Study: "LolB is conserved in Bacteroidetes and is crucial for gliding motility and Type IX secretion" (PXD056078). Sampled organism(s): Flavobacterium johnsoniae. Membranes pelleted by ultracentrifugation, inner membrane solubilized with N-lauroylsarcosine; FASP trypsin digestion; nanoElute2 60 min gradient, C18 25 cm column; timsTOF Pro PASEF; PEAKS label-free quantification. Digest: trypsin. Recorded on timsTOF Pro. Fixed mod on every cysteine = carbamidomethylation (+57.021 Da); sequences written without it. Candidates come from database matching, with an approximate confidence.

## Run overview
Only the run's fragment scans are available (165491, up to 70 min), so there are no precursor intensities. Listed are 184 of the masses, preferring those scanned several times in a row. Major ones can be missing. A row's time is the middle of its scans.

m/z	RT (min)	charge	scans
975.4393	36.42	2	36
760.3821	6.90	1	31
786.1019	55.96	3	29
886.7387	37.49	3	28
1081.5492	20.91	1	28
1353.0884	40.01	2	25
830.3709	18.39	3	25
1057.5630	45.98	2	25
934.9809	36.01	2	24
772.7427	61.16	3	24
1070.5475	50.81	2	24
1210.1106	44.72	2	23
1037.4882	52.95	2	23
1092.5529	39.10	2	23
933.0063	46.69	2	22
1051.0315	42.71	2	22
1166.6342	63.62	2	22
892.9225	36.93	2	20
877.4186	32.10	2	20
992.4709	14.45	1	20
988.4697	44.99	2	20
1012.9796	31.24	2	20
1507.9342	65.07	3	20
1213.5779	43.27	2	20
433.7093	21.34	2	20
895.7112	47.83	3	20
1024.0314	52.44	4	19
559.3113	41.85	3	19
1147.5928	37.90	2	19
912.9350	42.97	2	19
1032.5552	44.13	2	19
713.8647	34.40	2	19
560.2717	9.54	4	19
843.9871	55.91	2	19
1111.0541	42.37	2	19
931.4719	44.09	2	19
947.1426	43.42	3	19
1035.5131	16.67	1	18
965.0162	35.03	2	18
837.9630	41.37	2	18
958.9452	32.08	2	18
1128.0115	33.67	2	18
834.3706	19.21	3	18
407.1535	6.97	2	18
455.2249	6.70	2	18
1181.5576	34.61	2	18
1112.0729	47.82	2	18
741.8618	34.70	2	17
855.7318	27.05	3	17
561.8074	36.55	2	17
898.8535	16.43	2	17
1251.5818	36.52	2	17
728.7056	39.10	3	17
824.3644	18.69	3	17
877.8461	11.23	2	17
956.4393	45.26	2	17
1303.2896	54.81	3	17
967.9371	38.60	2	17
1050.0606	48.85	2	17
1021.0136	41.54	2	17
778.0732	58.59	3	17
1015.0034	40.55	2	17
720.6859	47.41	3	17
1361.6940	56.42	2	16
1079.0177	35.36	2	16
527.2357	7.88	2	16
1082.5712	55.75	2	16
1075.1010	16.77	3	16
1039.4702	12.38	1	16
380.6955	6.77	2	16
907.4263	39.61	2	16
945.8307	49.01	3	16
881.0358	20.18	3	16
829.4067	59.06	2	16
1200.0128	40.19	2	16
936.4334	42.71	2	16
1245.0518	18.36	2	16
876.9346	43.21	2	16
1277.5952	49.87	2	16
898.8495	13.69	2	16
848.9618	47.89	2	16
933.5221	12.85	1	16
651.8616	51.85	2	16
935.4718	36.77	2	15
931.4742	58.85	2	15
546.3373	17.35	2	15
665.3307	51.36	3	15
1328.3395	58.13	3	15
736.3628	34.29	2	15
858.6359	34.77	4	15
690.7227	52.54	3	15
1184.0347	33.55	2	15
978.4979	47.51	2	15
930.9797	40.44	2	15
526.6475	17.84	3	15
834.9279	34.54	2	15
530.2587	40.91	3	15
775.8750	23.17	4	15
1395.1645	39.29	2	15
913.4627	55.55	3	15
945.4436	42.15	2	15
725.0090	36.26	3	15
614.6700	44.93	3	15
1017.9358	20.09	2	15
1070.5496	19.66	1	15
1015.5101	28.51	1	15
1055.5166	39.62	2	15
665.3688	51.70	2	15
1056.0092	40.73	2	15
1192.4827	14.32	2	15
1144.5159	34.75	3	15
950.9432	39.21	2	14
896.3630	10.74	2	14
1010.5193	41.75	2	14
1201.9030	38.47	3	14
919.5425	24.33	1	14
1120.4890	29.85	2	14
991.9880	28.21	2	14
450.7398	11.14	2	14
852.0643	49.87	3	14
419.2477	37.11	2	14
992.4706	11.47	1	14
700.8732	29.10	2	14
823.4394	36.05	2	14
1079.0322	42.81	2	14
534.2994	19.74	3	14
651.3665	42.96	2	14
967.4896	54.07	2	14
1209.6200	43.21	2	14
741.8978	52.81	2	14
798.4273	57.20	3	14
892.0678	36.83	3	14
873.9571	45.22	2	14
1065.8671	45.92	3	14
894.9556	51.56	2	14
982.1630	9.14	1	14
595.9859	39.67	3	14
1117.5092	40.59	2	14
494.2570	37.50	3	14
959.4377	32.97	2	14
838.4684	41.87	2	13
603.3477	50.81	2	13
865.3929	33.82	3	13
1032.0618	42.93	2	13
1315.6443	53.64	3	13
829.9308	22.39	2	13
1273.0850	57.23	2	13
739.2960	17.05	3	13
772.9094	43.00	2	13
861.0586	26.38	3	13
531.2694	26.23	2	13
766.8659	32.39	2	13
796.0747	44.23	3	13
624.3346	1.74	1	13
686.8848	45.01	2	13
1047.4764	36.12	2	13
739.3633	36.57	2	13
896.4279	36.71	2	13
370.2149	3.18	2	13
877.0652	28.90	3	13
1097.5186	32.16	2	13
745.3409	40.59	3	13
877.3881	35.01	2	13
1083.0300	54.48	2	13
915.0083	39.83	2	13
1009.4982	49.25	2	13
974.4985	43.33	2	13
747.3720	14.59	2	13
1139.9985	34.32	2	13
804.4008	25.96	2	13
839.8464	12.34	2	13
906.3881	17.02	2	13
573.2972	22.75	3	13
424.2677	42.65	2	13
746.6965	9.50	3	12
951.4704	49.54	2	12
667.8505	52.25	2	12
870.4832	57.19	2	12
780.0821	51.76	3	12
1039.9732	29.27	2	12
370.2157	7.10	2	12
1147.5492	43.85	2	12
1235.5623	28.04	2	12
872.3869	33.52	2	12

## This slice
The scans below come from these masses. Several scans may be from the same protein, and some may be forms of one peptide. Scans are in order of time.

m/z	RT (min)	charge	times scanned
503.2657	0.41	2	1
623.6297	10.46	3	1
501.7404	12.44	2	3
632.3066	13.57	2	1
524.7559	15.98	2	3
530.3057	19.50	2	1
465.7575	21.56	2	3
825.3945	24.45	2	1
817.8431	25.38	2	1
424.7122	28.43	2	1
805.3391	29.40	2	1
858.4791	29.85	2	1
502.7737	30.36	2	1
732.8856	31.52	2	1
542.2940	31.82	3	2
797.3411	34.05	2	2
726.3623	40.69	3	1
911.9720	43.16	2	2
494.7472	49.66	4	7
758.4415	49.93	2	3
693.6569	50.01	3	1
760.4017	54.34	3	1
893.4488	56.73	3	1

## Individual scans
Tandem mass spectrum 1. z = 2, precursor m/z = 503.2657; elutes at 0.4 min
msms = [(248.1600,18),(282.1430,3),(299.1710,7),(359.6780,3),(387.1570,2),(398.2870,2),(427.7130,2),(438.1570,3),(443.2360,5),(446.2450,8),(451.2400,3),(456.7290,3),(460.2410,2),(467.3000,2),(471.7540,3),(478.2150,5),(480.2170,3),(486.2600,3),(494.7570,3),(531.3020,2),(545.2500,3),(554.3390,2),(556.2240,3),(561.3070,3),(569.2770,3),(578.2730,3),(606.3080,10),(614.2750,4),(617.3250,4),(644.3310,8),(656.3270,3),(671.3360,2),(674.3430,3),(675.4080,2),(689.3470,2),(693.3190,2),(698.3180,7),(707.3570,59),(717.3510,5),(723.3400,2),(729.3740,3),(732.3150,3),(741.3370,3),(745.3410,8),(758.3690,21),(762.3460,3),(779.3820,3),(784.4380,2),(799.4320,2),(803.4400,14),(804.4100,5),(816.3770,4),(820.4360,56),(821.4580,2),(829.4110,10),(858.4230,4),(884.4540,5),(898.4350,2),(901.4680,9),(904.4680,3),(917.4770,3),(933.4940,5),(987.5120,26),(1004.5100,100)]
Fragment annotation:
y2: 248.1600
b3-NH3: 282.1430
b3: 299.1710
y8(2+): 446.2450
y4: 478.2150
p-NH3(2+): 494.7570
y5: 606.3080
y6-H2O: 689.3470
y6: 707.3570
b7-NH3: 741.3370
b7: 758.3690
y7: 820.4360
Assignment: NALTKDDTK
Reliability: almost certain
Alternative assignments: none

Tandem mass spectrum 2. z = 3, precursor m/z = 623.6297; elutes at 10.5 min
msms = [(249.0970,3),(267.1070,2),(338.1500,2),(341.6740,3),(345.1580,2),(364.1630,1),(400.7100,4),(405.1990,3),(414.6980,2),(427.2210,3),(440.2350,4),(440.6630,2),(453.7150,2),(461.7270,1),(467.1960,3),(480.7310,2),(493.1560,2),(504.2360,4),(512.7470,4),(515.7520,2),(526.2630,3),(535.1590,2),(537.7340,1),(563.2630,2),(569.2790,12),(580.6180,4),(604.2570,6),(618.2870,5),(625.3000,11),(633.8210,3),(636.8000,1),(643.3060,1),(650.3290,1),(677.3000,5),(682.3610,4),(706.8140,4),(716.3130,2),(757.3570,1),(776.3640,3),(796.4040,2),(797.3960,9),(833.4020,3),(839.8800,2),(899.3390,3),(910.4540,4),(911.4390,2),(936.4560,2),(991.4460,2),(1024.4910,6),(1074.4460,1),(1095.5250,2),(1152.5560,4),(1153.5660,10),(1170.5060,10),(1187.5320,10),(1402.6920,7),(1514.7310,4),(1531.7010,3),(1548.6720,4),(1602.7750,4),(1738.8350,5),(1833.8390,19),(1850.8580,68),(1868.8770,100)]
Fragment annotation:
b2-H2O: 249.0970
b2: 267.1070
b3: 338.1500
y7(2+): 427.2210
y3: 440.2350
b4: 467.1960
y9-NH3(2+): 504.2360
y9(2+): 512.7470
y4: 569.2790
y16(3+): 580.6180
b5: 604.2570
y5: 682.3610
b14-NH3(2+): 706.8140
y14-H2O(2+): 757.3570
y6: 796.4040
y8: 910.4540
y9: 1024.4910
y10: 1095.5250
y11: 1152.5560
b12-NH3: 1170.5060
b12: 1187.5320
y13: 1402.6920
y14-NH3: 1514.7310
b15-H2O: 1548.6720
y15: 1602.7750
p: 1868.8770
Assignment: EHAEHIGANGGNIEHQR
Reliability: almost certain
Alternative assignments: none

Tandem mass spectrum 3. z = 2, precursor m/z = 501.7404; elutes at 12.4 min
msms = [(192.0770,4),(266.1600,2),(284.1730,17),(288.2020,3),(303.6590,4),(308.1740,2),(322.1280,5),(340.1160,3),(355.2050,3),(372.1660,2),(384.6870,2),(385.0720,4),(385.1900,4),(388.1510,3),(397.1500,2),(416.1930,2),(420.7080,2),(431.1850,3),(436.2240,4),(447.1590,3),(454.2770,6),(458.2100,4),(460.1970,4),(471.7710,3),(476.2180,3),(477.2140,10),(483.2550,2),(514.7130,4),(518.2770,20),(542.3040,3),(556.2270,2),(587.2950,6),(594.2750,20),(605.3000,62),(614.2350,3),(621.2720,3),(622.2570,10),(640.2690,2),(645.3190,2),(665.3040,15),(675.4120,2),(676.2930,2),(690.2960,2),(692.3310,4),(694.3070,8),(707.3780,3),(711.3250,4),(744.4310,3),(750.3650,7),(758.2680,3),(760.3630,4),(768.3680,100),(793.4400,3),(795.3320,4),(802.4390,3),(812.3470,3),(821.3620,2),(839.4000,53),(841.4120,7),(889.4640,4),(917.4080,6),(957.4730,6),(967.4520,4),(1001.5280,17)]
Fragment annotation:
y2-H2O: 266.1600
y2: 284.1730
y3: 355.2050
int. YAH: 372.1660
y6(2+): 384.6870
y4: 518.2770
y5-H2O: 587.2950
y5: 605.3000
y6-H2O: 750.3650
y6: 768.3680
y7: 839.4000
Assignment: YAYSYAHK
Reliability: almost certain
Alternative assignments: none

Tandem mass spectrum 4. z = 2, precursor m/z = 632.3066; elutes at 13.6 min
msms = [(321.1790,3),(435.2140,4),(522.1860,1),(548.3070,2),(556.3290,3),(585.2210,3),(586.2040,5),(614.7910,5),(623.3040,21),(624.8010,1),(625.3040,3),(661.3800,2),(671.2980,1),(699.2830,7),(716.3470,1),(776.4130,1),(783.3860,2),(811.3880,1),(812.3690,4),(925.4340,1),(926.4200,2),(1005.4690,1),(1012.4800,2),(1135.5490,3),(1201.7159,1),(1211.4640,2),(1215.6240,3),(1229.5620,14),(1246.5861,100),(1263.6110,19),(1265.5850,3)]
Fragment annotation: no ion series assigned
Assignment: none found

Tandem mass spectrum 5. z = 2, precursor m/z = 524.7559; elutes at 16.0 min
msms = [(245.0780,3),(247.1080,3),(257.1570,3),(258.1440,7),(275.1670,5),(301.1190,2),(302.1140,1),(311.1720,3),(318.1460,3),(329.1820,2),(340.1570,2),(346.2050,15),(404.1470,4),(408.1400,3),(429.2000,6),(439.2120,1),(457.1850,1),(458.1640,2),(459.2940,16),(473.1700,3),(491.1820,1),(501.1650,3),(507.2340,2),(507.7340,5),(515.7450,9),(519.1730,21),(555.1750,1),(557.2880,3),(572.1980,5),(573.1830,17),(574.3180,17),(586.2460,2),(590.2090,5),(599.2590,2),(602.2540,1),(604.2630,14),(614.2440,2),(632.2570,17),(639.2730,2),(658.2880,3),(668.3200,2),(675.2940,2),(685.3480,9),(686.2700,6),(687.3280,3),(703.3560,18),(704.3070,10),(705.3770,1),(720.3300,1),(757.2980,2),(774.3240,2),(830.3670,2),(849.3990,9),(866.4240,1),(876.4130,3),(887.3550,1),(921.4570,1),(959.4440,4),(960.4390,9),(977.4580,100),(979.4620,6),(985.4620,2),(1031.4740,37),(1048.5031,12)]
Fragment annotation: no ion series assigned
Assignment: unknown

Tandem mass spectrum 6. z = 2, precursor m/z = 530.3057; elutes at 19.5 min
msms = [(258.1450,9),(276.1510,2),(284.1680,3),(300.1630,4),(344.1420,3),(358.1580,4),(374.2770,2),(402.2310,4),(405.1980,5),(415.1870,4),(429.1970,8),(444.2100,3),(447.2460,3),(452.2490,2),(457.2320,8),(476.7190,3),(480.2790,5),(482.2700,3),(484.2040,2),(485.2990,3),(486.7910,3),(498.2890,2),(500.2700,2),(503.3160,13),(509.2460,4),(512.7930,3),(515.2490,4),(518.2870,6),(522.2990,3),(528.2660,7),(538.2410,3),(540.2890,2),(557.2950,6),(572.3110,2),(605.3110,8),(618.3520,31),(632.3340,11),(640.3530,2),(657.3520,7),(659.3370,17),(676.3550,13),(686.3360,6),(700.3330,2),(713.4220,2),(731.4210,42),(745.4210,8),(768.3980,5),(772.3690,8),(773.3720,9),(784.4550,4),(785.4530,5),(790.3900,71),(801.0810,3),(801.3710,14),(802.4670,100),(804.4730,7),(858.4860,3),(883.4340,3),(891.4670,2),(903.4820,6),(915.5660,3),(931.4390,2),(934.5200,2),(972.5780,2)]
Fragment annotation:
b3: 258.1450
y3: 374.2770
int. AIDE: 429.1970
int. IDEV: 457.2320
y9(2+): 486.7910
y4: 503.3160
b6: 557.2950
y5: 618.3520
b7: 686.3360
y6-H2O: 713.4220
y6: 731.4210
y7-H2O: 784.4550
y7-NH3: 785.4530
y7: 802.4670
y8: 915.5660
y9: 972.5780
Assignment: SGIAIDEVKK
Reliability: almost certain
Alternative assignments: none
Looks chimeric with: GTINASLEEK, 2+, precursor 531.28. Ions: y3 405.1980, y4 518.2870, y5 605.3110, y6 676.3550, y8 903.4820

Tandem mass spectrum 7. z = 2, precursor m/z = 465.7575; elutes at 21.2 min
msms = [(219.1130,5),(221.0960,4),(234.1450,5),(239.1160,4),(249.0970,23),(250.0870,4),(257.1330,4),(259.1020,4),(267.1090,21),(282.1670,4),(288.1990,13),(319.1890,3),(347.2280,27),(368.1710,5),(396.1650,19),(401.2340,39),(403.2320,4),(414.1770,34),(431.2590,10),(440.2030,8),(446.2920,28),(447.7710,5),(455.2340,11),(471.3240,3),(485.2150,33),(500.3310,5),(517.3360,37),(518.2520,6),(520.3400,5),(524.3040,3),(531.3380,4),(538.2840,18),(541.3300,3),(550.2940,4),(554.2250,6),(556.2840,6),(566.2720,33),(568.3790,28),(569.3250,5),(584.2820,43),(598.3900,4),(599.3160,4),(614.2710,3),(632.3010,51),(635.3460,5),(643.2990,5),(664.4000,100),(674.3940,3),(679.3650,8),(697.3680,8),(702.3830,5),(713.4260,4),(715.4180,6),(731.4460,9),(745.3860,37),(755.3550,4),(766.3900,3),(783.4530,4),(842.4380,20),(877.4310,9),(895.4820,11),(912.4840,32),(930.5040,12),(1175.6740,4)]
Fragment annotation:
int. FA: 219.1130
y2: 234.1450
a2: 239.1160
b2-H2O: 249.0970
b2: 267.1090
y3: 347.2280
b3-H2O: 396.1650
y7(2+): 401.2340
b3: 414.1770
y4: 446.2920
b4: 485.2150
y5: 517.3360
a5: 556.2840
b5-H2O: 566.2720
b5: 584.2820
y6: 664.4000
b6-H2O: 679.3650
b6: 697.3680
b7-H2O: 766.3900
y7-H2O: 783.4530
p: 930.5040
Assignment: EHFAVLSK
Reliability: almost certain
Alternative assignments: none
Looks chimeric with: SPLNDDLR, 2+, precursor 465.24. Ions: y3 403.2320, y5 632.3010, y6 745.3860, b7 755.3550, y7 842.4380

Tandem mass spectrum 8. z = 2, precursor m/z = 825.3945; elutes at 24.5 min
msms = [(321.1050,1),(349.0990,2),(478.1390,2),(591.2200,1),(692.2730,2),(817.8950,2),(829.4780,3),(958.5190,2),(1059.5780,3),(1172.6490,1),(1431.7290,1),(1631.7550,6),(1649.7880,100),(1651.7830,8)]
Fragment annotation:
a3: 321.1050
b3: 349.0990
b4: 478.1390
b5: 591.2200
b6: 692.2730
y8: 829.4780
y9: 958.5190
y11: 1172.6490
p: 1649.7880
Assignment: CGMELTEPVKETAGK
Reliability: highly likely
Alternative assignments: none

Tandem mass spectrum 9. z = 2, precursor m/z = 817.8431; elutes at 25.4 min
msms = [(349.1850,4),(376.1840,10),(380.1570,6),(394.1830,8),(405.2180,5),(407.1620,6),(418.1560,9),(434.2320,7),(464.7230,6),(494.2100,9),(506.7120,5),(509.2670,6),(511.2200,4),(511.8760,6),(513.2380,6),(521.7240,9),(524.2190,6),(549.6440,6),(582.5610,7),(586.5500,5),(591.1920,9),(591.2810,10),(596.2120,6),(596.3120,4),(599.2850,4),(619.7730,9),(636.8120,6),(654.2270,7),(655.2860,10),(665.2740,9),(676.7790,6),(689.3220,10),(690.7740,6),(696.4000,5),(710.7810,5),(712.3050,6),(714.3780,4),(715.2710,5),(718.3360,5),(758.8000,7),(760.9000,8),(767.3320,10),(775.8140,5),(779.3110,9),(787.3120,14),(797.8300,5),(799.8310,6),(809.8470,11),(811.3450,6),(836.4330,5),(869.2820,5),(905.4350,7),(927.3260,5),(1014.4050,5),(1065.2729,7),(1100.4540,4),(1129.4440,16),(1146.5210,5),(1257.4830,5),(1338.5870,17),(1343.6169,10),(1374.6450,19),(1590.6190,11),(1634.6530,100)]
Fragment annotation:
y4: 376.1840
y12(2+): 710.7810
y13-NH3(2+): 758.8000
y7: 767.3320
y9: 1014.4050
y10: 1129.4440
y11: 1257.4830
Assignment: TLYQDSCPMYDGGK
Reliability: highly likely
Alternative assignments: none

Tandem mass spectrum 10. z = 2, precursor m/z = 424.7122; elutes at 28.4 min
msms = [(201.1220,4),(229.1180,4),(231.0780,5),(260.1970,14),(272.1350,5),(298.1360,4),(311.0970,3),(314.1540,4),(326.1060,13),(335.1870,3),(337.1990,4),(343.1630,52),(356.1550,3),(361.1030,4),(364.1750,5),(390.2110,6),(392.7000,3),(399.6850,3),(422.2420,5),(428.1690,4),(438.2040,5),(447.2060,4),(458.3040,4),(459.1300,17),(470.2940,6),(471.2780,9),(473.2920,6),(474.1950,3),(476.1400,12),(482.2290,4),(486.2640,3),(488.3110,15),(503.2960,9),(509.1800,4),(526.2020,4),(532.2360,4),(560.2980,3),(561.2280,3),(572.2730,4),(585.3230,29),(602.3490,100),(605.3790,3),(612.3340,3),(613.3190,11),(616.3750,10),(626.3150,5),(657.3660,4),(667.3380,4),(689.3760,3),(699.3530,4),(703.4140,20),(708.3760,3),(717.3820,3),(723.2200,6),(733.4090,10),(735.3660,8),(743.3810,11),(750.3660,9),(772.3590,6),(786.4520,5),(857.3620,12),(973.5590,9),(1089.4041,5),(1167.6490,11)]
Fragment annotation:
y2: 260.1970
int. NDL: 343.1630
y4-H2O: 470.2940
y4-NH3: 471.2780
b4: 476.1400
y4: 488.3110
y5-NH3: 585.3230
y5: 602.3490
Assignment: DMNDLIK
Reliability: highly likely
Alternative assignments: none

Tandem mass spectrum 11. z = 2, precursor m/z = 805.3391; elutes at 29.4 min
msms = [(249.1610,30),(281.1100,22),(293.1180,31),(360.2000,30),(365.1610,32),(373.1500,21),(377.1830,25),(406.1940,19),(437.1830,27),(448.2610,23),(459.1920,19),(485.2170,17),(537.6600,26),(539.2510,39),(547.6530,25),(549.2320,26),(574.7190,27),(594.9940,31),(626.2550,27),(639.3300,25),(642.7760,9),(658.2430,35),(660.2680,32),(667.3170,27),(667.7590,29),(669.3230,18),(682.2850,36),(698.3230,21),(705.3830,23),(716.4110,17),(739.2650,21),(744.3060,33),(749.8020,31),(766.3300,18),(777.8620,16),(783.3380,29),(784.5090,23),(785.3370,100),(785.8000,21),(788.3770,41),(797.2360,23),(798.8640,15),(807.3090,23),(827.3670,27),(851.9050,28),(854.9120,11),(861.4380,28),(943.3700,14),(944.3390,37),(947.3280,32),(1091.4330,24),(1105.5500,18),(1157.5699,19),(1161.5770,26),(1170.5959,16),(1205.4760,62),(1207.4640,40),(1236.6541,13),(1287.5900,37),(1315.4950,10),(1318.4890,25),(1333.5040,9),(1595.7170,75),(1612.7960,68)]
Fragment annotation:
a2: 249.1610
y5: 539.2510
b5: 667.3170
y7: 783.3380
y8: 943.3700
y10: 1205.4760
y11-H2O: 1315.4950
y11: 1333.5040
Assignment: LYQDFCPM[+15.9949]YDGGK
Reliability: highly likely
Alternative assignments: none

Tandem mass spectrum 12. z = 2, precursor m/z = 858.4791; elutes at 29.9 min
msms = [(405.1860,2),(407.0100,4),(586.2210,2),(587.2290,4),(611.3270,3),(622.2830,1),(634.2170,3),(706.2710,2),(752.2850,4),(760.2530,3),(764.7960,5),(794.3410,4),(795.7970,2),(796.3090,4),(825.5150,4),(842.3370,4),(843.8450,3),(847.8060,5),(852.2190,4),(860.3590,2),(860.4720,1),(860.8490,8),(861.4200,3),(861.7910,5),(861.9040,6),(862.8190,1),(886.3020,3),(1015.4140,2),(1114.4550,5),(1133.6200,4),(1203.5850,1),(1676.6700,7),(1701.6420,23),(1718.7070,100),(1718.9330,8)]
Fragment annotation: no ion series assigned
Assignment: no reliable match

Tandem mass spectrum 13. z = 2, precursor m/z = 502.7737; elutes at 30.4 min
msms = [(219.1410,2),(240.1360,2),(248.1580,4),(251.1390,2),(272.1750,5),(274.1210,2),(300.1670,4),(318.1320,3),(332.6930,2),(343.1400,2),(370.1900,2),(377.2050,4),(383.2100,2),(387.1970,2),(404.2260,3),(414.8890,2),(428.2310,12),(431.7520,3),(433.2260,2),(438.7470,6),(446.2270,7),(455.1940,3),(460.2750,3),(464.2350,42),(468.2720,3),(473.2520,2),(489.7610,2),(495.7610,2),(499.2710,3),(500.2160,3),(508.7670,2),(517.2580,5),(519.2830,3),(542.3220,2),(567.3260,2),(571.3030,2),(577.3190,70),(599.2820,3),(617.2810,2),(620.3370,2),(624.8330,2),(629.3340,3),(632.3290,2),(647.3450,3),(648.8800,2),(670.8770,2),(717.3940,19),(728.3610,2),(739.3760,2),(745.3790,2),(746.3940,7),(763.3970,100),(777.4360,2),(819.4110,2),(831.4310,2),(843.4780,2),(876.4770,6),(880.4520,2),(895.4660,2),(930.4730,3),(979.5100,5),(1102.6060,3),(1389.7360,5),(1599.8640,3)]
Fragment annotation:
y2: 248.1580
int. SET: 318.1320
y3: 377.2050
b4: 428.2310
y7(2+): 438.7470
y4-H2O: 446.2270
y4: 464.2350
y5: 577.3190
b7-H2O: 739.3760
y6-H2O: 745.3790
y6: 763.3970
y7: 876.4770
Assignment: GAIWISETK
Reliability: almost certain
Alternative assignments: none

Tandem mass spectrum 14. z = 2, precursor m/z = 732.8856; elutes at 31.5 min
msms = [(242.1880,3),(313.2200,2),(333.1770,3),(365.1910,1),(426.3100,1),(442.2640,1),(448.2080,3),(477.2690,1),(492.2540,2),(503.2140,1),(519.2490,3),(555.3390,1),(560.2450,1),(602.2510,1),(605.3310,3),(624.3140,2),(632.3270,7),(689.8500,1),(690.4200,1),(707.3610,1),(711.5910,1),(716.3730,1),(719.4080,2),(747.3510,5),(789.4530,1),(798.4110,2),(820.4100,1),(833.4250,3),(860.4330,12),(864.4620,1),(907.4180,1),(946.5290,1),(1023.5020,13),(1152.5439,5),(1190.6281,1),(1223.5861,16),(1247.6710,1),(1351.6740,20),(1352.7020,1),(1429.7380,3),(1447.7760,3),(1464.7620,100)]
Fragment annotation:
b2: 242.1880
b3: 313.2200
y3: 333.1770
b4: 442.2640
y4: 448.2080
y5: 519.2490
b5: 605.3310
b11(2+): 624.3140
y6: 632.3270
y7: 747.3510
y8: 860.4330
b8: 946.5290
y9: 1023.5020
y10: 1152.5439
y11: 1223.5861
y12: 1351.6740
p: 1464.7620
Assignment: LKAEYLDIADDAK
Reliability: almost certain
Alternative assignments: none

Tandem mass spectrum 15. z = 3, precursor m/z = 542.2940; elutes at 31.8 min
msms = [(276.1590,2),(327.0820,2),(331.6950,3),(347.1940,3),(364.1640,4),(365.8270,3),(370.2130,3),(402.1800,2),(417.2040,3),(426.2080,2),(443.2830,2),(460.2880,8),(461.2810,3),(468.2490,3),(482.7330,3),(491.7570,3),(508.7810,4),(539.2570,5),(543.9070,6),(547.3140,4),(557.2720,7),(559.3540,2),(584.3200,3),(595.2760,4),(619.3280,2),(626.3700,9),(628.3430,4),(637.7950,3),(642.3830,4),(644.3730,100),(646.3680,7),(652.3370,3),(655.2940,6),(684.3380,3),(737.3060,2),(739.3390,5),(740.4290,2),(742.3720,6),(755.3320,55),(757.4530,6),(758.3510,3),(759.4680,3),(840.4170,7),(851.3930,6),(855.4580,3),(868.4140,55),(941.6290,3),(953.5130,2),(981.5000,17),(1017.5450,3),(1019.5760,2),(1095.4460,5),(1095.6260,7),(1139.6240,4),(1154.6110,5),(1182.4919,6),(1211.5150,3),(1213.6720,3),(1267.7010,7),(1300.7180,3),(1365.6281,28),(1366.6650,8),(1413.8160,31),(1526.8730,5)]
Fragment annotation:
y4: 460.2880
b5: 539.2570
y5: 547.3140
y6: 644.3730
y7-NH3: 740.4290
b7: 755.3320
y7: 757.4530
a8: 840.4170
b8-NH3: 851.3930
b8: 868.4140
b9: 981.5000
Assignment: TATHQTDILPSLATR
Reliability: highly likely
Alternative assignments: none

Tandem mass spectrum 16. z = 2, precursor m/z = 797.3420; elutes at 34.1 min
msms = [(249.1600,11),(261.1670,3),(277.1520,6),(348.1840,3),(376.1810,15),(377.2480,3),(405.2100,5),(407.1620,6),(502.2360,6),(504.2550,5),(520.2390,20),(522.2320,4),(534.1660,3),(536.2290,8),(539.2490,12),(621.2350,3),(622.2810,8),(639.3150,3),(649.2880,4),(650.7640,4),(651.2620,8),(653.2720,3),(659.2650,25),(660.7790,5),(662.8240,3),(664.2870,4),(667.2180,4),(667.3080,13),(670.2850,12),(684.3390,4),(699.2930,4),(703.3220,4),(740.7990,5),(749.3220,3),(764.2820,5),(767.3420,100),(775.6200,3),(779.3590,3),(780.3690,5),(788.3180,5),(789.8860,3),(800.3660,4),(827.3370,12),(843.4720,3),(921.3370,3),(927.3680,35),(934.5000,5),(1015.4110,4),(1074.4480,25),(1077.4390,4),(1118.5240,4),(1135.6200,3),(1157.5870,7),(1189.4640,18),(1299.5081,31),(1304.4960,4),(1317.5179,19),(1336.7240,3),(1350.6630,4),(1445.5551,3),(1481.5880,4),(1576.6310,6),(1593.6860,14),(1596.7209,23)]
Compared with scan 11, the neutral mass is about 15.99 Da lighter. Recurring here: scan 11's b5 and y5. Shifted by that mass: scan 11's y7 to 767.3420, y8 to 927.3680, y10 to 1189.4640, y11 to 1317.5179.
Fragment annotation:
a2: 249.1600
b2: 277.1520
y4: 376.1810
b3: 405.2100
b4-H2O: 502.2360
b4: 520.2390
y5: 539.2490
int. PMYDGG: 621.2350
a5: 639.3150
b5-H2O: 649.2880
y11(2+): 659.2650
b5: 667.3080
y6: 670.2850
y12(2+): 740.7990
y7-H2O: 749.3220
y7: 767.3420
b6: 827.3370
y8: 927.3680
y9: 1074.4480
y10: 1189.4640
y11-H2O: 1299.5081
y11: 1317.5179
Assignment: LYQDFCPMYDGGK
Reliability: almost certain
Alternative assignments: none

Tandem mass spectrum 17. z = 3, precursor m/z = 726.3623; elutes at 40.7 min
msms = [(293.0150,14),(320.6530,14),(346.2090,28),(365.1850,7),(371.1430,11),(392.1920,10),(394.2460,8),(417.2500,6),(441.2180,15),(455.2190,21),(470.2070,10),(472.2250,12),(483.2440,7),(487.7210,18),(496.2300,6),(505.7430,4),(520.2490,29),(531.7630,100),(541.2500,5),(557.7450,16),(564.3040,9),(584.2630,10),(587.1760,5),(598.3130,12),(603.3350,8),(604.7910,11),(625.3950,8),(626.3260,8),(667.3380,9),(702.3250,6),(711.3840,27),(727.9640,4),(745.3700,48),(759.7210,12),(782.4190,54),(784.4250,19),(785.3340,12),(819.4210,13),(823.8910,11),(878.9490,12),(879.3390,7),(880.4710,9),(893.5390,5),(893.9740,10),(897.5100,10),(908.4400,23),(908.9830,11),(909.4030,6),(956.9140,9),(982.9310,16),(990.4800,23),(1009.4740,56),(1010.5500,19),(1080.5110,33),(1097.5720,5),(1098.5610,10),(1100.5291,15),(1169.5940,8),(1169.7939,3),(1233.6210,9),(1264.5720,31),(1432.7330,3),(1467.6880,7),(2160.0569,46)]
Fragment annotation:
y3: 346.2090
y4: 417.2500
b8-H2O(2+): 496.2300
b4: 520.2490
b9-H2O(2+): 531.7630
y5: 564.3040
y12-H2O(2+): 626.3260
y6: 711.3840
b6: 745.3700
y7: 782.4190
b7: 908.4400
b8: 1009.4740
y9: 1010.5500
b9: 1080.5110
y10: 1097.5720
b11-H2O: 1264.5720
y13: 1432.7330
Assignment: RYAEPQYTASDLAFFAAQK
Reliability: almost certain
Alternative assignments: none

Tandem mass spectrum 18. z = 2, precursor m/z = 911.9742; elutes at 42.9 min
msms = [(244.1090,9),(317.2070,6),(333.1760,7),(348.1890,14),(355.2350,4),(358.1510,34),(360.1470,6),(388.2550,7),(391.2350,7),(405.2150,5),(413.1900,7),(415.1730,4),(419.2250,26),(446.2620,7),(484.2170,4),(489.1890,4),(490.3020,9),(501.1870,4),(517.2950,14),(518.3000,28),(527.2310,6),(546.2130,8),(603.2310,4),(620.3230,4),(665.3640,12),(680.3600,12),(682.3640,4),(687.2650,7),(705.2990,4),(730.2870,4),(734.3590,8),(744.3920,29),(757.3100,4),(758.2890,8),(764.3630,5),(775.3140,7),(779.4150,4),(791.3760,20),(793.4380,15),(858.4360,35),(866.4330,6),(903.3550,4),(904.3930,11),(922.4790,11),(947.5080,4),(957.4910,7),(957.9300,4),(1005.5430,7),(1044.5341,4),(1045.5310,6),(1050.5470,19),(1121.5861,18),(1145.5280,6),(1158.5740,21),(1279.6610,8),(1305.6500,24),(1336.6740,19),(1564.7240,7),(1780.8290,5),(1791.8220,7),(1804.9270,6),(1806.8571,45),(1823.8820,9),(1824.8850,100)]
Fragment annotation:
y3: 333.1760
b3: 348.1890
a4: 391.2350
b4: 419.2250
y4: 446.2620
a5: 490.3020
b5: 518.3000
b6: 665.3640
y7: 744.3920
b7: 779.4150
y8: 858.4360
b8: 866.4330
b9-H2O: 947.5080
y9: 957.4910
y10: 1044.5341
y11: 1158.5740
y12: 1305.6500
Assignment: ALYAVFNSVNPNSIDAK
Reliability: almost certain
Alternative assignments: none
Looks chimeric with: GWNMGGTAQELYEAGIK, 2+, precursor 912.93. Ions: b2 244.1090, b3 358.1510, y4 388.2550, b4 489.1890, y5 517.2950, b5 546.2130, b6 603.2310, y6 680.3600, b8 775.3140, y9 1050.5470, y10 1121.5861, y12 1279.6610, y13 1336.6740

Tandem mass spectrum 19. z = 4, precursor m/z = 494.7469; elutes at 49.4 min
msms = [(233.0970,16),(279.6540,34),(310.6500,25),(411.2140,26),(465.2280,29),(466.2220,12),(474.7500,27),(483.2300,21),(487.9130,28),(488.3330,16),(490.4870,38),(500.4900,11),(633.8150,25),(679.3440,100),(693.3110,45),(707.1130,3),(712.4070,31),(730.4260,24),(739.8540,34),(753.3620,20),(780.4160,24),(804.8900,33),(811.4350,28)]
Fragment annotation: no ion series assigned
Assignment: unknown

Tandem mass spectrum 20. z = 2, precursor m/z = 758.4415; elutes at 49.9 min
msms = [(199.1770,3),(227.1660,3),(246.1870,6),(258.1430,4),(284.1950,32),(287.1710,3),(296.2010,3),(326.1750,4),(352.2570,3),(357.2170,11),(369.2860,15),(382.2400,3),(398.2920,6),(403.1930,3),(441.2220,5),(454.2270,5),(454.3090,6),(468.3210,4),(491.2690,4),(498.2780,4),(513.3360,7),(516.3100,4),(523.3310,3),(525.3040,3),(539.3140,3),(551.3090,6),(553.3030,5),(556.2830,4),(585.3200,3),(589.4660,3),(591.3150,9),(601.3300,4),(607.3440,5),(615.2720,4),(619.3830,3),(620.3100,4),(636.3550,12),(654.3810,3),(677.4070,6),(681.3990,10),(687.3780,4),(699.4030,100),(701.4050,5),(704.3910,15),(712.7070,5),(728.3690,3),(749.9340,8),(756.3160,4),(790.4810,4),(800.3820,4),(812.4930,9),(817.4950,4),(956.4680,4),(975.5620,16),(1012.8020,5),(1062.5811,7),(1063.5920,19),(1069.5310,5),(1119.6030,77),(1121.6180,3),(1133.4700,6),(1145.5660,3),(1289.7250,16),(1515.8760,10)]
Fragment annotation:
a2: 199.1770
b3: 284.1950
y3-H2O: 357.2170
b5: 454.3090
b6-H2O: 523.3310
y10-H2O(2+): 551.3090
int. PNLEV: 553.3030
y5-NH3: 585.3200
y12-H2O(2+): 636.3550
y6-H2O: 681.3990
y6: 699.4030
b7: 704.3910
p-NH3(2+): 749.9340
y7: 812.4930
b8: 817.4950
y8: 975.5620
y9: 1062.5811
y10: 1119.6030
y12: 1289.7250
p: 1515.8760
Assignment: IIGIGSYIPNLEVK
Reliability: almost certain
Alternative assignments: none

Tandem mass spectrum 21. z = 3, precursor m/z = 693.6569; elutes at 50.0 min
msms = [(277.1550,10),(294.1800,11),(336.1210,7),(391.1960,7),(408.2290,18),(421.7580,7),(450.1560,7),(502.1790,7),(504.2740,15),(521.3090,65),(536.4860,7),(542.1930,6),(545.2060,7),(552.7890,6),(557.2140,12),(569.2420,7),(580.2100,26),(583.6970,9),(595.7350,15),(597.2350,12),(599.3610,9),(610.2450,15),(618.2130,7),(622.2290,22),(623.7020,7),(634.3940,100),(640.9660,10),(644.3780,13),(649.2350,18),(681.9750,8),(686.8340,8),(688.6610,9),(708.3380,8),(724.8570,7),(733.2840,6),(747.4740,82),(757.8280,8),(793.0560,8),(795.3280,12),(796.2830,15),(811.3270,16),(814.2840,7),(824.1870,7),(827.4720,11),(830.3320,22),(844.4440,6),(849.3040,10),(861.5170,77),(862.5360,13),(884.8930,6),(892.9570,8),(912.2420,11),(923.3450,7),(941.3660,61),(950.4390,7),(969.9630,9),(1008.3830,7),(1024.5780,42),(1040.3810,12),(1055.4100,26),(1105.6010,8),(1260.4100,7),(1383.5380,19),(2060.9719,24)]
Fragment annotation: no ion series assigned
Assignment: unknown

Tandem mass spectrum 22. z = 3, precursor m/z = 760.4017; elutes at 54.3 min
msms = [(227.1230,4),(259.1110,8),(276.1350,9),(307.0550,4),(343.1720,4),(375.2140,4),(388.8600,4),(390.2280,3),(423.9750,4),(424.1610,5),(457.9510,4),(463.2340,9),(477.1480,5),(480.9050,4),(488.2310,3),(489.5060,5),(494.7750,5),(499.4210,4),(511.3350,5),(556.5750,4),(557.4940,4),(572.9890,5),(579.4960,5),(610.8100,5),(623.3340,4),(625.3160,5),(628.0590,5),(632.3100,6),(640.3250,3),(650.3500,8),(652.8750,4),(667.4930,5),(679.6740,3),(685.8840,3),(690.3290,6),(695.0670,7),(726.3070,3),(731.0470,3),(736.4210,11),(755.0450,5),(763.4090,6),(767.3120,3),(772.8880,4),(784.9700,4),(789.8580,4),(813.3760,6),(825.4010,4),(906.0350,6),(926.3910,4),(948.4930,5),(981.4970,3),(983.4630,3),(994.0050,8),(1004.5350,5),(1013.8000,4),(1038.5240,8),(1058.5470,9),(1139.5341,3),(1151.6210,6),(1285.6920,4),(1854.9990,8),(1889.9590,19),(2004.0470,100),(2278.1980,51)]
Fragment annotation: no ion series assigned
Assignment: none found

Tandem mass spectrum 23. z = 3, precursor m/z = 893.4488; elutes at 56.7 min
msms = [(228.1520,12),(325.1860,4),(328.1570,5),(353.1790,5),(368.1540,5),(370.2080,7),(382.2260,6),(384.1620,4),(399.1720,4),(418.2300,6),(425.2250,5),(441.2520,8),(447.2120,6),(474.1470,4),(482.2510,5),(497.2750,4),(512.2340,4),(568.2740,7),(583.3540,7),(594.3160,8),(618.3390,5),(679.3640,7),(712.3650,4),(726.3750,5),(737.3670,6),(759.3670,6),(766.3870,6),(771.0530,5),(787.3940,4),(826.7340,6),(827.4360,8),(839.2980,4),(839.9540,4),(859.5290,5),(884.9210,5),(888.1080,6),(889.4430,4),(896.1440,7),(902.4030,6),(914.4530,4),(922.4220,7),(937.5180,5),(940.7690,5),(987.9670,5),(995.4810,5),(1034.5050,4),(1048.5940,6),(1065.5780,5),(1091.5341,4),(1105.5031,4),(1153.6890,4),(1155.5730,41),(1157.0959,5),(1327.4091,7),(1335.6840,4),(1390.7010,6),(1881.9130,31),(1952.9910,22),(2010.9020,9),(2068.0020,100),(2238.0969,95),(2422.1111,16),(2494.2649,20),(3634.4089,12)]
Fragment annotation:
b4-NH3: 353.1790
b4: 370.2080
y4: 418.2300
b5: 441.2520
b7-NH3: 594.3160
y12(2+): 712.3650
b8: 726.3750
y9: 1034.5050
y16: 1881.9130
y17: 1952.9910
y18: 2068.0020
y20: 2238.0969
y23: 2494.2649
Assignment: AIANAGIDAETLDYIIFAHNFGDVK
Reliability: highly likely
Alternative assignments: none

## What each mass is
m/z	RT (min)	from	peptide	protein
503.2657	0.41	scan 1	NALTKDDTK	Hypothetical lipoprotein (A5FFE1)
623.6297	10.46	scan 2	EHAEHIGANGGNIEHQR	Hypothetical lipoprotein (A5FFE1)
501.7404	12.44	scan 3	YAYSYAHK	Histidine kinase (A0A1J7CD92)
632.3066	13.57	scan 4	unlabelled	-
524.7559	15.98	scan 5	unlabelled	-
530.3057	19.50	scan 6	SGIAIDEVKK	Beta-ketoacyl-acyl-carrier-protein synthase I (A5FMT1)
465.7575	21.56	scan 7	EHFAVLSK	Hypothetical lipoprotein (A5FFE1)
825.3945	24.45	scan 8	CGMELTEPVKETAGK	Hypothetical lipoprotein (A5FFE1)
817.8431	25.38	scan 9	TLYQDSCPMYDGGK	a variant or close relative of Hypothetical lipoprotein (A5FFE1)
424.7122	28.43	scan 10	DMNDLIK	Hypothetical lipoprotein (A5FFE1)
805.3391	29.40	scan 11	LYQDFCPM[+15.9949]YDGGK	Hypothetical lipoprotein (A5FFE1)
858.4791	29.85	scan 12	unlabelled	-
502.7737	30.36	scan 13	GAIWISETK	Hypothetical lipoprotein (A5FFE1)
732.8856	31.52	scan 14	LKAEYLDIADDAK	Hypothetical lipoprotein (A5FFE1)
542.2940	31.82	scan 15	TATHQTDILPSLATR	Beta-ketoacyl-acyl-carrier-protein synthase I (A5FMT1)
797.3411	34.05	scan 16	LYQDFCPMYDGGK	Hypothetical lipoprotein (A5FFE1)
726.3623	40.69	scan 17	RYAEPQYTASDLAFFAAQK	Beta-ketoacyl-acyl-carrier-protein synthase I (A5FMT1)
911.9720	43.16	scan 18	ALYAVFNSVNPNSIDAK	Hypothetical lipoprotein (A5FFE1)
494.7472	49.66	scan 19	unlabelled	-
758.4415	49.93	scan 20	IIGIGSYIPNLEVK	Beta-ketoacyl-acyl-carrier-protein synthase I (A5FMT1)
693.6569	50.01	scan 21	unlabelled	-
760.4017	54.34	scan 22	unlabelled	-
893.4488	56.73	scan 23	AIANAGIDAETLDYIIFAHNFGDVK	Beta-ketoacyl-acyl-carrier-protein synthase I (A5FMT1)

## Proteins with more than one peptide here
- Scans 1, 2, 7, 8, 9, 10, 11, 13, 14, 16 and 18: 10 peptides of Hypothetical lipoprotein (Fjoh_3066, A5FFE1) or of its close relatives.
- Scans 6, 15, 17, 20 and 23: 5 peptides of Beta-ketoacyl-acyl-carrier-protein synthase I (Fjoh_0446, A5FMT1). These scans cover residues 5-18, 56-114 and 256-265 of its 352 residues.